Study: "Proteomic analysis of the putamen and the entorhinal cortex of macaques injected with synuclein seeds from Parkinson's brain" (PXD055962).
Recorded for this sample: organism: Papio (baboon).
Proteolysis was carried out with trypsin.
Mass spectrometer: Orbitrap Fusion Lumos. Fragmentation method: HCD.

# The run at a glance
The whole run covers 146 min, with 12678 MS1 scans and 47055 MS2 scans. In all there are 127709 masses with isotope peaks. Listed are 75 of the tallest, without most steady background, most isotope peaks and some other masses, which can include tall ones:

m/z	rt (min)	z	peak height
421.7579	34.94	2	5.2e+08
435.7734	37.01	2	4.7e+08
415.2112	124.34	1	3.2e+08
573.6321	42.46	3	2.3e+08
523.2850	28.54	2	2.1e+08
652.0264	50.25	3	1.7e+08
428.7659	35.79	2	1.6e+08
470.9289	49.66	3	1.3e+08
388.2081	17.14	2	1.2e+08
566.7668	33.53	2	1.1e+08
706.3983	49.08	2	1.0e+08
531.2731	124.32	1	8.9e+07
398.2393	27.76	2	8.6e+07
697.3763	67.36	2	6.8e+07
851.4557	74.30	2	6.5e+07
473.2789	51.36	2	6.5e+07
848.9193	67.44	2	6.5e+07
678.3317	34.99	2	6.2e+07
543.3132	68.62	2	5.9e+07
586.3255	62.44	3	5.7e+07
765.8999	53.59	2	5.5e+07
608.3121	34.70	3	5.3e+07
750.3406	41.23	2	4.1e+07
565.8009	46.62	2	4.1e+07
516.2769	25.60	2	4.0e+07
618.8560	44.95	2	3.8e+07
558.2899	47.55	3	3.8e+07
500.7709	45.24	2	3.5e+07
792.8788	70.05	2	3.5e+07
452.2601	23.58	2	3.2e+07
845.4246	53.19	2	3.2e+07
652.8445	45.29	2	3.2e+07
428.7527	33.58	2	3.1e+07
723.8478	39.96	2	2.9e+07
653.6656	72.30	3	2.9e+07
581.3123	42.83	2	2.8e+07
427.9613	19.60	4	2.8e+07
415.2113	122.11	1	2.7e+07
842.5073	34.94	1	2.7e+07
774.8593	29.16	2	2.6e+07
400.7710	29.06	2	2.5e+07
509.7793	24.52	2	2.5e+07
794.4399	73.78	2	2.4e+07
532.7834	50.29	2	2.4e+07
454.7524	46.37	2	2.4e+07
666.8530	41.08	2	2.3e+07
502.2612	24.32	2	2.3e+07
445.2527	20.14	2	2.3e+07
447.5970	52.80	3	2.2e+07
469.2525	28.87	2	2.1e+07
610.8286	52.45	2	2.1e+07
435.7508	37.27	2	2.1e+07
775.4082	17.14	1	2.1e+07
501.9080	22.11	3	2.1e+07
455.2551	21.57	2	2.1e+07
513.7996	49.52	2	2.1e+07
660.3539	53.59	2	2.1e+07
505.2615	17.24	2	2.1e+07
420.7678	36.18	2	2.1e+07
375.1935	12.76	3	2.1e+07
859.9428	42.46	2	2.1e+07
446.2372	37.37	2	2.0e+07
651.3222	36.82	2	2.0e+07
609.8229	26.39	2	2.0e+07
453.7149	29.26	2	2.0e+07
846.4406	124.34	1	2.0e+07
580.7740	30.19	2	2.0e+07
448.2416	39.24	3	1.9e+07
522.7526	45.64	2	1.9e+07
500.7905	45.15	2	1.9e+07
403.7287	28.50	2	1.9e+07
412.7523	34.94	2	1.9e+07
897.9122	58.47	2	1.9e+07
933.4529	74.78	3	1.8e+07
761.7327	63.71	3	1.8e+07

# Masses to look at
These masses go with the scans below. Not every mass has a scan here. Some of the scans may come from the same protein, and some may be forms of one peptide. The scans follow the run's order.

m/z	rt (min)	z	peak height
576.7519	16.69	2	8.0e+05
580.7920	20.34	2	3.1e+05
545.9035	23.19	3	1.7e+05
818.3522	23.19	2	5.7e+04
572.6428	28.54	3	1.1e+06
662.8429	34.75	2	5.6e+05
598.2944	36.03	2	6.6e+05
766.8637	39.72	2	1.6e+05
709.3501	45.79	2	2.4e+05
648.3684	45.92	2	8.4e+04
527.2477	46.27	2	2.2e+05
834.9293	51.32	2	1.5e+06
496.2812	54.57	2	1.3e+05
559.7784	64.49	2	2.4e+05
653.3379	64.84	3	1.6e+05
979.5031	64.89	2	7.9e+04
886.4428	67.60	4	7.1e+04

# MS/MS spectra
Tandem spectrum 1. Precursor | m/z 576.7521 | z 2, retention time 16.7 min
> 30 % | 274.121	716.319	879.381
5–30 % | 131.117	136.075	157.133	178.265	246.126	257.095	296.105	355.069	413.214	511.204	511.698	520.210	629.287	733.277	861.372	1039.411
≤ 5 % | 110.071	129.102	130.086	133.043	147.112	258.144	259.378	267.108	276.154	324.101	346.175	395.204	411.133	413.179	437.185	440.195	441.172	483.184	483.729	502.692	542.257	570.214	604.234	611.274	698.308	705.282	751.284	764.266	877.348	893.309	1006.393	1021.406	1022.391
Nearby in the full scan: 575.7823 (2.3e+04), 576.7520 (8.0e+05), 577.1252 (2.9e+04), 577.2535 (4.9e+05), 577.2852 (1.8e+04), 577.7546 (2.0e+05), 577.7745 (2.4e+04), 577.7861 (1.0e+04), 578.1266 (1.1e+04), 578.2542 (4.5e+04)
Fragment annotation: 147.112 -> y1, 276.154 -> y2, 413.214 -> y3, 542.257 -> y4, 629.287 -> y5, 716.319 -> y6, 879.381 -> y7, 440.195 -> y7 2+, 1039.411 -> y8, 520.210 -> y8 2+, 274.121 -> b2, 437.185 -> b3, 877.348 -> b7, 1006.393 -> b8, 129.102 -> y1-H2O, 130.086 -> y1-NH3, 258.144 -> y2-H2O, 395.204 -> y3-H2O, 611.274 -> y5-H2O, 698.308 -> y6-H2O, 861.372 -> y7-H2O, 1021.406 -> y8-H2O, 1022.391 -> y8-NH3, 511.204 -> y8-H2O 2+, 511.698 -> y8-NH3 2+, 246.126 -> a2, 267.108 -> int(EH), 296.105 -> int(C(+57.02)Y-CO), 324.101 -> int(C(+57.02)Y), 411.133 -> int(C(+57.02)YS), 441.172 -> int(SSEH), 483.184 -> int(SEHE), 110.071 -> imm H, 133.043 -> imm C(cam), 136.075 -> imm Y
Rank 1: LC(+57.02)YSSEHEK (99%)

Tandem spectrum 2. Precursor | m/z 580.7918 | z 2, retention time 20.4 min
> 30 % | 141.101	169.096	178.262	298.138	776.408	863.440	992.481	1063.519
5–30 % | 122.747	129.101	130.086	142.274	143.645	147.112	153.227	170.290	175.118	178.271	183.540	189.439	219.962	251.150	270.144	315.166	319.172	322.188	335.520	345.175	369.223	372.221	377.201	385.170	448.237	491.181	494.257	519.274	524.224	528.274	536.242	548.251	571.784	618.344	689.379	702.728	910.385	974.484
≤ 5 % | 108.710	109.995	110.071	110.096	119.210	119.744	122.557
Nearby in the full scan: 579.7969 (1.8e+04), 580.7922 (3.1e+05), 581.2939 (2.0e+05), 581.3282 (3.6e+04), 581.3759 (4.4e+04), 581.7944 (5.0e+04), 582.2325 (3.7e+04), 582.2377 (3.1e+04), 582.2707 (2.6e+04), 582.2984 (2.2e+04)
Fragment annotation: 147.112 -> y1, 377.201 -> y3, 448.237 -> y4, 519.274 -> y5, 618.344 -> y6, 689.379 -> y7, 776.408 -> y8, 863.440 -> y9, 992.481 -> y10, 1063.519 -> y11, 169.096 -> b2, 298.138 -> b3, 385.170 -> b4, 129.101 -> y1-H2O, 130.086 -> y1-NH3, 141.101 -> a2, 270.144 -> a3, 571.784 -> parent-H2O 2+, 345.175 -> int(SSAV)
Rank 1: PAESSAVAATEK (99%)

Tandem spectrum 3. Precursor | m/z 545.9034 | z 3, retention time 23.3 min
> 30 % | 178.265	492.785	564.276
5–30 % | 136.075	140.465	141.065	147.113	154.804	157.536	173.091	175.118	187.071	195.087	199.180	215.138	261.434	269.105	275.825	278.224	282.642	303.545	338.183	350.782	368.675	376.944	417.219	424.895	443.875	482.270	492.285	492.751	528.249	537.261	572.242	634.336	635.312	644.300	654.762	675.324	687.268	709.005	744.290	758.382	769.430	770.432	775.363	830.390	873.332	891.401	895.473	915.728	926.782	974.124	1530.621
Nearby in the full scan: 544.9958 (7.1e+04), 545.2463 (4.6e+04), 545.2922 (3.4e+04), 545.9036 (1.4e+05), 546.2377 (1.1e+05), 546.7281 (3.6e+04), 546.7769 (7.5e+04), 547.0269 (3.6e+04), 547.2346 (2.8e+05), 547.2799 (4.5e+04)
Fragment annotation: 175.118 -> y1, 338.183 -> y2, 564.276 -> y4, 282.642 -> y4 2+, 635.312 -> y5, 572.242 -> b5, 687.268 -> b6, 744.290 -> b7, 873.332 -> b8, 136.075 -> imm Y
Rank 1: N(+0.98)GRDQDGEQAPEYR (95%)

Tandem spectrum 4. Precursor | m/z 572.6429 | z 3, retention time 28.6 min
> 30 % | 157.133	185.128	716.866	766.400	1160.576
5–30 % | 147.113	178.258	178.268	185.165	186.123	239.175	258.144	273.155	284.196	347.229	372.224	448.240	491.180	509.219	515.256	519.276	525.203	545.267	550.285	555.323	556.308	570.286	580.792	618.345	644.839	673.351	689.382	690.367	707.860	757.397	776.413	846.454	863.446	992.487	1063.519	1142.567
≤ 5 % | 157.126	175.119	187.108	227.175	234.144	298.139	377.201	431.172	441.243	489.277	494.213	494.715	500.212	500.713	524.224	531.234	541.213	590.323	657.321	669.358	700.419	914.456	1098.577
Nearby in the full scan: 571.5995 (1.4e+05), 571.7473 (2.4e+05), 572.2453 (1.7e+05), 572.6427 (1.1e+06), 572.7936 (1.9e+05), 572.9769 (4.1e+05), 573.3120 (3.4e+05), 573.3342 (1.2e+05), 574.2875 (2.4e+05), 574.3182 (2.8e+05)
Compared with scan 2, the neutral mass is about 555.34 Da heavier. Shared peaks include that scan's y4, y5, y6, y7, y8, y9, y10 and y11.
Fragment annotation: 147.113 -> y1, 377.201 -> y3, 448.240 -> y4, 519.276 -> y5, 618.345 -> y6, 689.382 -> y7, 776.413 -> y8, 863.446 -> y9, 992.487 -> y10, 1063.519 -> y11, 1160.576 -> y12, 580.792 -> y12 2+, 644.839 -> y13 2+, 673.351 -> y14 2+, 716.866 -> y15 2+, 766.400 -> y16 2+, 185.128 -> b2, 284.196 -> b3, 1098.577 -> b12, 258.144 -> y2-H2O, 1142.567 -> y12-H2O, 707.860 -> y15-H2O 2+, 757.397 -> y16-H2O 2+, 590.323 -> b13-H2O 2+, 157.133 -> a2, 186.123 -> int(GK), 187.108 -> int(VS), 273.155 -> int(SGK), 298.139 -> int(PAE), 372.224 -> int(VSGK)
Rank 1: ALVSGKPAESSAVAATEK (99%)

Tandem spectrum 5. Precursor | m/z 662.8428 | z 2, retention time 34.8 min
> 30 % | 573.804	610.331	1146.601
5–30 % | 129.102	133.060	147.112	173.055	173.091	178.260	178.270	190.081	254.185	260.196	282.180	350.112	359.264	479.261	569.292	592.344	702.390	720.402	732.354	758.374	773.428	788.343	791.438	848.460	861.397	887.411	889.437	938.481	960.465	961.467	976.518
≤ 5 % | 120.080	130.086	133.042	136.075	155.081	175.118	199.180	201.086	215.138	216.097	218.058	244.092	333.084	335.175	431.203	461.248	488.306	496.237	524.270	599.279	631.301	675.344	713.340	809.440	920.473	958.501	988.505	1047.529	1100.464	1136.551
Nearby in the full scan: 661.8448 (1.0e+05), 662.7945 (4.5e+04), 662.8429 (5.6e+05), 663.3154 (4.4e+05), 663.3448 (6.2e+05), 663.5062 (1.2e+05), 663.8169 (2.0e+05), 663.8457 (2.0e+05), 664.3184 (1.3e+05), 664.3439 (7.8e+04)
Fragment annotation: none made
Rank 1: none found

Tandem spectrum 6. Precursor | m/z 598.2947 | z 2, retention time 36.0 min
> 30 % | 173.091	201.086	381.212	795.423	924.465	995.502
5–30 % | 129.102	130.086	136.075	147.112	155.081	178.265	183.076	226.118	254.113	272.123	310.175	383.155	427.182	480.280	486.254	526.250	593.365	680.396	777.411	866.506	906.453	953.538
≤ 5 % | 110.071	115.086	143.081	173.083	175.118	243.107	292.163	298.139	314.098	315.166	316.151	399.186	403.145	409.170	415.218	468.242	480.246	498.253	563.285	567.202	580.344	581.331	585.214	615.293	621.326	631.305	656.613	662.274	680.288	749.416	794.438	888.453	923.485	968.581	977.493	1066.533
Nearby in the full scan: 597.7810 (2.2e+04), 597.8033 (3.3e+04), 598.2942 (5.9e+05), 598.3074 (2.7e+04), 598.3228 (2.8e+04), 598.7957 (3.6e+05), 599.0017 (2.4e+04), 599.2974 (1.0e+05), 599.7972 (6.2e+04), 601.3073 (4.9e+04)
Fragment annotation: 147.112 -> y1, 310.175 -> y2, 381.212 -> y3, 480.280 -> y4, 593.365 -> y5, 680.396 -> y6, 795.423 -> y7, 924.465 -> y8, 995.502 -> y9, 498.253 -> y9 2+, 1066.533 -> y10, 201.086 -> b2, 272.123 -> b3, 129.102 -> y1-H2O, 130.086 -> y1-NH3, 292.163 -> y2-H2O, 777.411 -> y7-H2O, 906.453 -> y8-H2O, 977.493 -> y9-H2O, 183.076 -> b2-H2O, 254.113 -> b3-H2O, 383.155 -> b4-H2O, 585.214 -> b6-H2O, 173.091 -> a2, 115.086 -> int(AA-CO), 143.081 -> int(AA), 298.139 -> int(N(+0.98)SL-H2O), 316.151 -> int(N(+0.98)SL), 403.145 -> int(AEN(+0.98)S), 415.218 -> int(N(+0.98)SLV), 136.075 -> imm Y
Rank 1: EAAEN(+0.98)SLVAYK (99%)

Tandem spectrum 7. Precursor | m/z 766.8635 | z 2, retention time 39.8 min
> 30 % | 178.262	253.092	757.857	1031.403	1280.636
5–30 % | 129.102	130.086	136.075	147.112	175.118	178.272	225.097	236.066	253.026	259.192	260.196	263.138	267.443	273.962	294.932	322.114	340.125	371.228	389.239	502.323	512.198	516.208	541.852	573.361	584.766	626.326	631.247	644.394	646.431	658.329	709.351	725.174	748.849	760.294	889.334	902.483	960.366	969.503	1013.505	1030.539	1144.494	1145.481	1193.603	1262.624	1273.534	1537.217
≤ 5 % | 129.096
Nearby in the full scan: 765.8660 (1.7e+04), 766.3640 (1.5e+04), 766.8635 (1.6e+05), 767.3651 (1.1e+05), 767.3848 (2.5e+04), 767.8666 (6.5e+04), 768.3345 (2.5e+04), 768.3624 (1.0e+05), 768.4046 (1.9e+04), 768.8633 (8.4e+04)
Fragment annotation: 147.112 -> y1, 260.196 -> y2, 389.239 -> y3, 502.323 -> y4, 573.361 -> y5, 644.394 -> y6, 902.483 -> y8, 1030.539 -> y9, 1193.603 -> y10, 1280.636 -> y11, 709.351 -> y12 2+, 253.092 -> b2, 340.125 -> b3, 631.247 -> b5, 760.294 -> b6, 889.334 -> b7, 960.366 -> b8, 1031.403 -> b9, 516.208 -> b9 2+, 1144.494 -> b10, 1273.534 -> b11, 129.102 -> y1-H2O, 130.086 -> y1-NH3, 371.228 -> y3-H2O, 1013.505 -> y9-NH3, 1262.624 -> y11-H2O, 322.114 -> b3-H2O, 225.097 -> a2, 757.857 -> parent-H2O 2+, 136.075 -> imm Y
Rank 1: DHSYQEEAAIELK (99%)

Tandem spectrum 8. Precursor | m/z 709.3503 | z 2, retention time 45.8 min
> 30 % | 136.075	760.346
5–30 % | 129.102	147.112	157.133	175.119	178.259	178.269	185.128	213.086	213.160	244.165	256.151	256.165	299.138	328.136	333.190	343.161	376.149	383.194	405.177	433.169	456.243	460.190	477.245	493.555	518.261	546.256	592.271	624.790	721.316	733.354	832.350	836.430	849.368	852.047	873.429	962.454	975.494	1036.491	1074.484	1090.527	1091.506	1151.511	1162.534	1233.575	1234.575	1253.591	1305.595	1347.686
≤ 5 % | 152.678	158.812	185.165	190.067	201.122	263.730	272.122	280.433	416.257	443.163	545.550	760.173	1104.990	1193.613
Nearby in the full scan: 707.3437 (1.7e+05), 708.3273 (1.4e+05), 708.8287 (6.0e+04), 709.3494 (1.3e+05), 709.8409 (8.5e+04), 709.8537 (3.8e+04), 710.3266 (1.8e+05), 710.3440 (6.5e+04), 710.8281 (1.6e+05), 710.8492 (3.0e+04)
Fragment annotation: 147.112 -> y1, 333.190 -> y2, 477.245 -> y4, 592.271 -> y5, 721.316 -> y6, 849.368 -> y7, 962.454 -> y8, 1091.506 -> y9, 546.256 -> y9 2+, 1162.534 -> y10, 1233.575 -> y11, 185.128 -> b2, 256.165 -> b3, 456.243 -> b5, 129.102 -> y1-H2O, 832.350 -> y7-NH3, 1074.484 -> y9-NH3, 1253.591 -> b12-H2O, 157.133 -> a2, 272.122 -> int(AAE), 343.161 -> int(AAAE), 1234.575 -> y11 13C
Rank 1: LAAAELQEN(+0.98)GSWK (99%)

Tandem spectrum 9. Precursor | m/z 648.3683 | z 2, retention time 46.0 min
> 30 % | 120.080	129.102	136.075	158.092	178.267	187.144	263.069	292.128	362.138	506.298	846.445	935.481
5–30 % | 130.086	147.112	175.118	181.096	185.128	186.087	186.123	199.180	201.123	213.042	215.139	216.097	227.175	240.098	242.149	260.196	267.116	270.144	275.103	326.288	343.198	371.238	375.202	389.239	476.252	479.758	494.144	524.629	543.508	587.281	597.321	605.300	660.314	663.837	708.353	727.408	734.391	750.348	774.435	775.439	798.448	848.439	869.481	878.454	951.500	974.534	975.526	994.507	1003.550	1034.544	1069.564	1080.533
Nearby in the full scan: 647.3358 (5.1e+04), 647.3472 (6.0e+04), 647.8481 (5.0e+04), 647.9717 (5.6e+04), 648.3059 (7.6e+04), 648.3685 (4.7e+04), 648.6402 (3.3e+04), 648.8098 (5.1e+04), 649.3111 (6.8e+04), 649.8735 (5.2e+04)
Fragment annotation: 175.118 -> y1, 371.238 -> y3, 727.408 -> y7, 798.448 -> y8, 869.481 -> y9, 1069.564 -> y11, 227.175 -> b2, 158.092 -> y1-NH3, 199.180 -> a2
Rank 1: ILAEAAAEGVPVR (90%)

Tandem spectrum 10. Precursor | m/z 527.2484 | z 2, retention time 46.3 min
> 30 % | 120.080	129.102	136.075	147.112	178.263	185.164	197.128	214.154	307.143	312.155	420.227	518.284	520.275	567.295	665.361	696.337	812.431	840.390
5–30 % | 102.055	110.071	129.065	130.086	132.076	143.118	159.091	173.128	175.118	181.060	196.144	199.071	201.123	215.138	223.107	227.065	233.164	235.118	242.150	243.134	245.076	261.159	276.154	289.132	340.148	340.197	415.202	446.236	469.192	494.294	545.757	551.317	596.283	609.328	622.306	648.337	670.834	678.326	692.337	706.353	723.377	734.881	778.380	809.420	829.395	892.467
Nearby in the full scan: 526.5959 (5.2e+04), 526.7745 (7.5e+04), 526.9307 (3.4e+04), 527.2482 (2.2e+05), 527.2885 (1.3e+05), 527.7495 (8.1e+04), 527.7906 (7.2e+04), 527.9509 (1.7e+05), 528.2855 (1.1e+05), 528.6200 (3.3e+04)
Fragment annotation: 147.112 -> y1, 307.143 -> y2, 420.227 -> y3, 567.295 -> y4, 696.337 -> y5, 809.420 -> y6, 245.076 -> b2, 129.102 -> y1-H2O, 130.086 -> y1-NH3, 289.132 -> y2-H2O, 678.326 -> y5-H2O, 227.065 -> b2-H2O, 340.148 -> b3-H2O, 469.192 -> b4-H2O, 102.055 -> a1, 120.080 -> imm F
Rank 1: EDIEFIC(+57.02)K (99%)

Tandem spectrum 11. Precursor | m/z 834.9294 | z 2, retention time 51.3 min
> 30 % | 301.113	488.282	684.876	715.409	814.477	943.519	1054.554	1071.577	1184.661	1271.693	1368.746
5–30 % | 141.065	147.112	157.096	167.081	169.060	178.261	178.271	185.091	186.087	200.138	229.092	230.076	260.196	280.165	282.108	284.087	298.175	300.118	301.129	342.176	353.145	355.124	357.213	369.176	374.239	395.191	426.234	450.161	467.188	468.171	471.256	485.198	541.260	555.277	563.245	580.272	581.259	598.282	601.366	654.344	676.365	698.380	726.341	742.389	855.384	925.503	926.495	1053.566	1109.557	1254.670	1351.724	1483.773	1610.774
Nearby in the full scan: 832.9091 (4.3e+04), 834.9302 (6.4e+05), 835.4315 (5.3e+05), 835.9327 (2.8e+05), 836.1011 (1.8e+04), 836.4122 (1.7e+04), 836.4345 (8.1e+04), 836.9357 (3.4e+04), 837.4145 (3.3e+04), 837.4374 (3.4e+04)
Fragment annotation: 147.112 -> y1, 260.196 -> y2, 374.239 -> y3, 488.282 -> y4, 601.366 -> y5, 715.409 -> y6, 814.477 -> y7, 943.519 -> y8, 1071.577 -> y9, 1184.661 -> y10, 1271.693 -> y11, 1368.746 -> y12, 684.876 -> y12 2+, 1483.773 -> y13, 742.389 -> y13 2+, 186.087 -> b2, 301.113 -> b3, 485.198 -> b5, 598.282 -> b6, 726.341 -> b7, 855.384 -> b8, 357.213 -> y3-NH3, 471.256 -> y4-NH3, 698.380 -> y6-NH3, 925.503 -> y8-H2O, 926.495 -> y8-NH3, 1053.566 -> y9-H2O, 1054.554 -> y9-NH3, 1254.670 -> y11-NH3, 1351.724 -> y12-NH3, 676.365 -> y12-NH3 2+, 169.060 -> b2-NH3, 284.087 -> b3-NH3, 467.188 -> b5-H2O, 468.171 -> b5-NH3, 580.272 -> b6-H2O, 581.259 -> b6-NH3, 157.096 -> int(PS-CO), 167.081 -> int(PS-H2O), 185.091 -> int(PS), 229.092 -> int(NN), 230.076 -> int(ND), 280.165 -> int(PSL-H2O), 282.108 -> int(DPS-H2O), 298.175 -> int(PSL), 300.118 -> int(DPS), 342.176 -> int(NLN), 426.234 -> int(PSLQ), 555.277 -> int(PSLQE), 654.344 -> int(PSLQEV)
Rank 1: ANDPSLQEVNLNNIK (99%)

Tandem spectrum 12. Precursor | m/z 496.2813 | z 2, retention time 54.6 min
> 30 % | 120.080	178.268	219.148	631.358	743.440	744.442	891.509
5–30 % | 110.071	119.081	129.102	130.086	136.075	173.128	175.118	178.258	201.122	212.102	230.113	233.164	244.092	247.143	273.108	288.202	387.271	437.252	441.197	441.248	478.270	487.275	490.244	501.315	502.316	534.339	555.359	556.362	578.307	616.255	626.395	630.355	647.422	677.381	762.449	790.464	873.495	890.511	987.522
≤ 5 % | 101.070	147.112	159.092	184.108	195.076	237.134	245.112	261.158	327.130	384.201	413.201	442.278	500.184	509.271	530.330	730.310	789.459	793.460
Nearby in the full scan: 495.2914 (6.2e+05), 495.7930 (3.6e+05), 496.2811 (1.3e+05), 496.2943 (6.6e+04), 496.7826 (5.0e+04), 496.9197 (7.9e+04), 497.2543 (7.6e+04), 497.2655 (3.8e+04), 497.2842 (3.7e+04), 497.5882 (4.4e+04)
Fragment annotation: 175.118 -> y1, 288.202 -> y2, 387.271 -> y3, 534.339 -> y4, 647.422 -> y5, 762.449 -> y6, 230.113 -> b2, 744.442 -> y6-H2O, 212.102 -> b2-H2O, 327.130 -> b3-H2O, 441.197 -> b4-NH3, 101.070 -> a1, 487.275 -> parent-H2O 2+, 120.080 -> imm F
Rank 1: QTDLFVLR (99%)
Another precursor seems to contribute: VFLENVIR (2+, m/z 495.29): 247.143 -> b2, 501.315 -> y4, 630.355 -> y5, 743.440 -> y6, 890.511 -> y7

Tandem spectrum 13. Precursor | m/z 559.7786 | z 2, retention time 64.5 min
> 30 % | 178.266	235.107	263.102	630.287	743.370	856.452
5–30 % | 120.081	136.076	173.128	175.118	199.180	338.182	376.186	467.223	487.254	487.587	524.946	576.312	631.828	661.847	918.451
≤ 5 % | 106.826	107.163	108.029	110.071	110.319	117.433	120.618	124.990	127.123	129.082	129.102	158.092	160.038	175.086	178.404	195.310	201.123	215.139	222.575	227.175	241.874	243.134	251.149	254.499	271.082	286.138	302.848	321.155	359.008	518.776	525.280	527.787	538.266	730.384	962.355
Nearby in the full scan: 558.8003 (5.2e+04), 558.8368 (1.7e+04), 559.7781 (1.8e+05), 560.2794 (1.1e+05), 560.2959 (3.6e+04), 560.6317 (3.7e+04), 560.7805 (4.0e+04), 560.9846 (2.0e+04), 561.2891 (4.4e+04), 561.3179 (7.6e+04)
Fragment annotation: 175.118 -> y1, 338.182 -> y2, 467.223 -> y3, 630.287 -> y4, 743.370 -> y5, 856.452 -> y6, 263.102 -> b2, 376.186 -> b3, 158.092 -> y1-NH3, 321.155 -> y2-NH3, 235.107 -> a2, 199.180 -> int(LI-CO), 227.175 -> int(LI), 120.081 -> imm F, 136.076 -> imm Y
Rank 1: DFLIYEYR (99%)

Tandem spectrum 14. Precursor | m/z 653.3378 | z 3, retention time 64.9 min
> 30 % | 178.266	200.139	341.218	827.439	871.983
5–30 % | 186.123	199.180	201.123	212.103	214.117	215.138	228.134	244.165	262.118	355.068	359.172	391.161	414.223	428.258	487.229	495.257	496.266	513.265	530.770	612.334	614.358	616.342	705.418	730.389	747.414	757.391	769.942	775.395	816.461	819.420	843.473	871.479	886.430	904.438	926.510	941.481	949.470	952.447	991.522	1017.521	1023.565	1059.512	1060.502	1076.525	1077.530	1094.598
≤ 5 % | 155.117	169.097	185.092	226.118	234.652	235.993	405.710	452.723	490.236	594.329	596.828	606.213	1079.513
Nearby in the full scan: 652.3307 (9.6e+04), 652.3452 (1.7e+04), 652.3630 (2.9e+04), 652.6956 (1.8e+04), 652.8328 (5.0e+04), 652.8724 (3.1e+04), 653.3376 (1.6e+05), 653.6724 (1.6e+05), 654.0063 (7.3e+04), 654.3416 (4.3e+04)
Fragment annotation: 244.165 -> y2, 341.218 -> y3, 616.342 -> y5, 730.389 -> y6, 827.439 -> y7, 414.223 -> y7 2+, 941.481 -> y8, 185.092 -> b2, 513.265 -> b6, 612.334 -> b7, 775.395 -> b8, 904.438 -> b9, 1017.521 -> b10, 405.710 -> y7-NH3 2+, 495.257 -> b6-H2O, 757.391 -> b8-H2O, 886.430 -> b9-H2O, 228.134 -> a3, 226.118 -> int(PAG), 359.172 -> int(PNF), 487.229 -> int(PNFQ)
Rank 1: SPAGSIVYELNPNFQPPK (99%)

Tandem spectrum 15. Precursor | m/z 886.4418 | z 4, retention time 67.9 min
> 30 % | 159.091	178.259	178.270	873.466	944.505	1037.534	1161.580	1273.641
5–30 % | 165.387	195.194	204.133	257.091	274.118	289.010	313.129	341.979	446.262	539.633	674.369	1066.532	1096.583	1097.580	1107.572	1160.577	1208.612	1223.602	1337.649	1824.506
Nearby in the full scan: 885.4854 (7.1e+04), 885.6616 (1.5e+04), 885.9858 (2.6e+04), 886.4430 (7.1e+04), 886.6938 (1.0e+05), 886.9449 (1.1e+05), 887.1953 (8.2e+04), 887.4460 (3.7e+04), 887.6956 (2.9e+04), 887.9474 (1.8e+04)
Fragment annotation: 204.133 -> y2, 446.262 -> y4, 674.369 -> y6, 873.466 -> y9, 944.505 -> y10, 1107.572 -> y11, 1208.612 -> y12, 1037.534 -> y19 2+, 1223.602 -> y22 2+, 1337.649 -> y24 2+, 274.118 -> b2, 313.129 -> b3-H2O, 159.091 -> imm W
Rank 1: WSGPLSLQEVDEQPQHPLH(+57.02)VTYAGAALDELGK (20%); alternatively WSGPLSLQEVDEQPQH(+57.02)PLHVTYAGAALDELGK (20%); alternatively something else (60%)
The doubt is over which residue is modified.

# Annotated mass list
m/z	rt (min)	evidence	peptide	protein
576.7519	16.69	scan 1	LC(+57.02)YSSEHEK	Glutathione S-transferase (A0A096N2L3)
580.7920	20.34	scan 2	PAESSAVAATEK	NDUFA7
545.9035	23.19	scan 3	N(+0.98)GRDQDGEQAPEYR	MOG
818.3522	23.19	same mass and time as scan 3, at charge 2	N(+0.98)GRDQDGEQAPEYR	MOG
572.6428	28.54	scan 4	ALVSGKPAESSAVAATEK	NDUFA7
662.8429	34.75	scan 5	unlabelled	-
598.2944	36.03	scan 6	EAAEN(+0.98)SLVAYK	YWHAE
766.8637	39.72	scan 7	DHSYQEEAAIELK	MOG
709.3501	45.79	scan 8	LAAAELQEN(+0.98)GSWK	PGM2L1
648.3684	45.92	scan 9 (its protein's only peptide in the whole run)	ILAEAAAEGVPVR	YIF1B (rests on one peptide)
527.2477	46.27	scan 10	EDIEFIC(+57.02)K	CCT4
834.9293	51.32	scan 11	ANDPSLQEVNLNNIK	TMOD2
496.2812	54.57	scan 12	QTDLFVLR	ITFG1
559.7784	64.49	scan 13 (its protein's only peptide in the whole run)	DFLIYEYR	SCN3B (rests on one peptide)
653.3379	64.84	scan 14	SPAGSIVYELNPNFQPPK	NARS1
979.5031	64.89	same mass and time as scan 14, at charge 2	SPAGSIVYELNPNFQPPK	NARS1
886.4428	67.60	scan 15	WSGPLSLQEVDEQPQHPLH(+57.02)VTYAGAALDELGK (only a guess)	PEBP1, if the peptide is right

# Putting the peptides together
- Scans 2 and 4: 2 peptides of NADH dehydrogenase [ubiquinone] 1 alpha subcomplex subunit 7 (NDUFA7, A0A2I3MU59, Papio anubis). These scans cover residues 75-92 of its 113 residues.
- Scans 3 and 7: 2 peptides of Myelin-oligodendrocyte glycoprotein (MOG, A0A2I3NFI8, Papio anubis). These scans cover residues 82-95 and 131-143 of its 247 residues.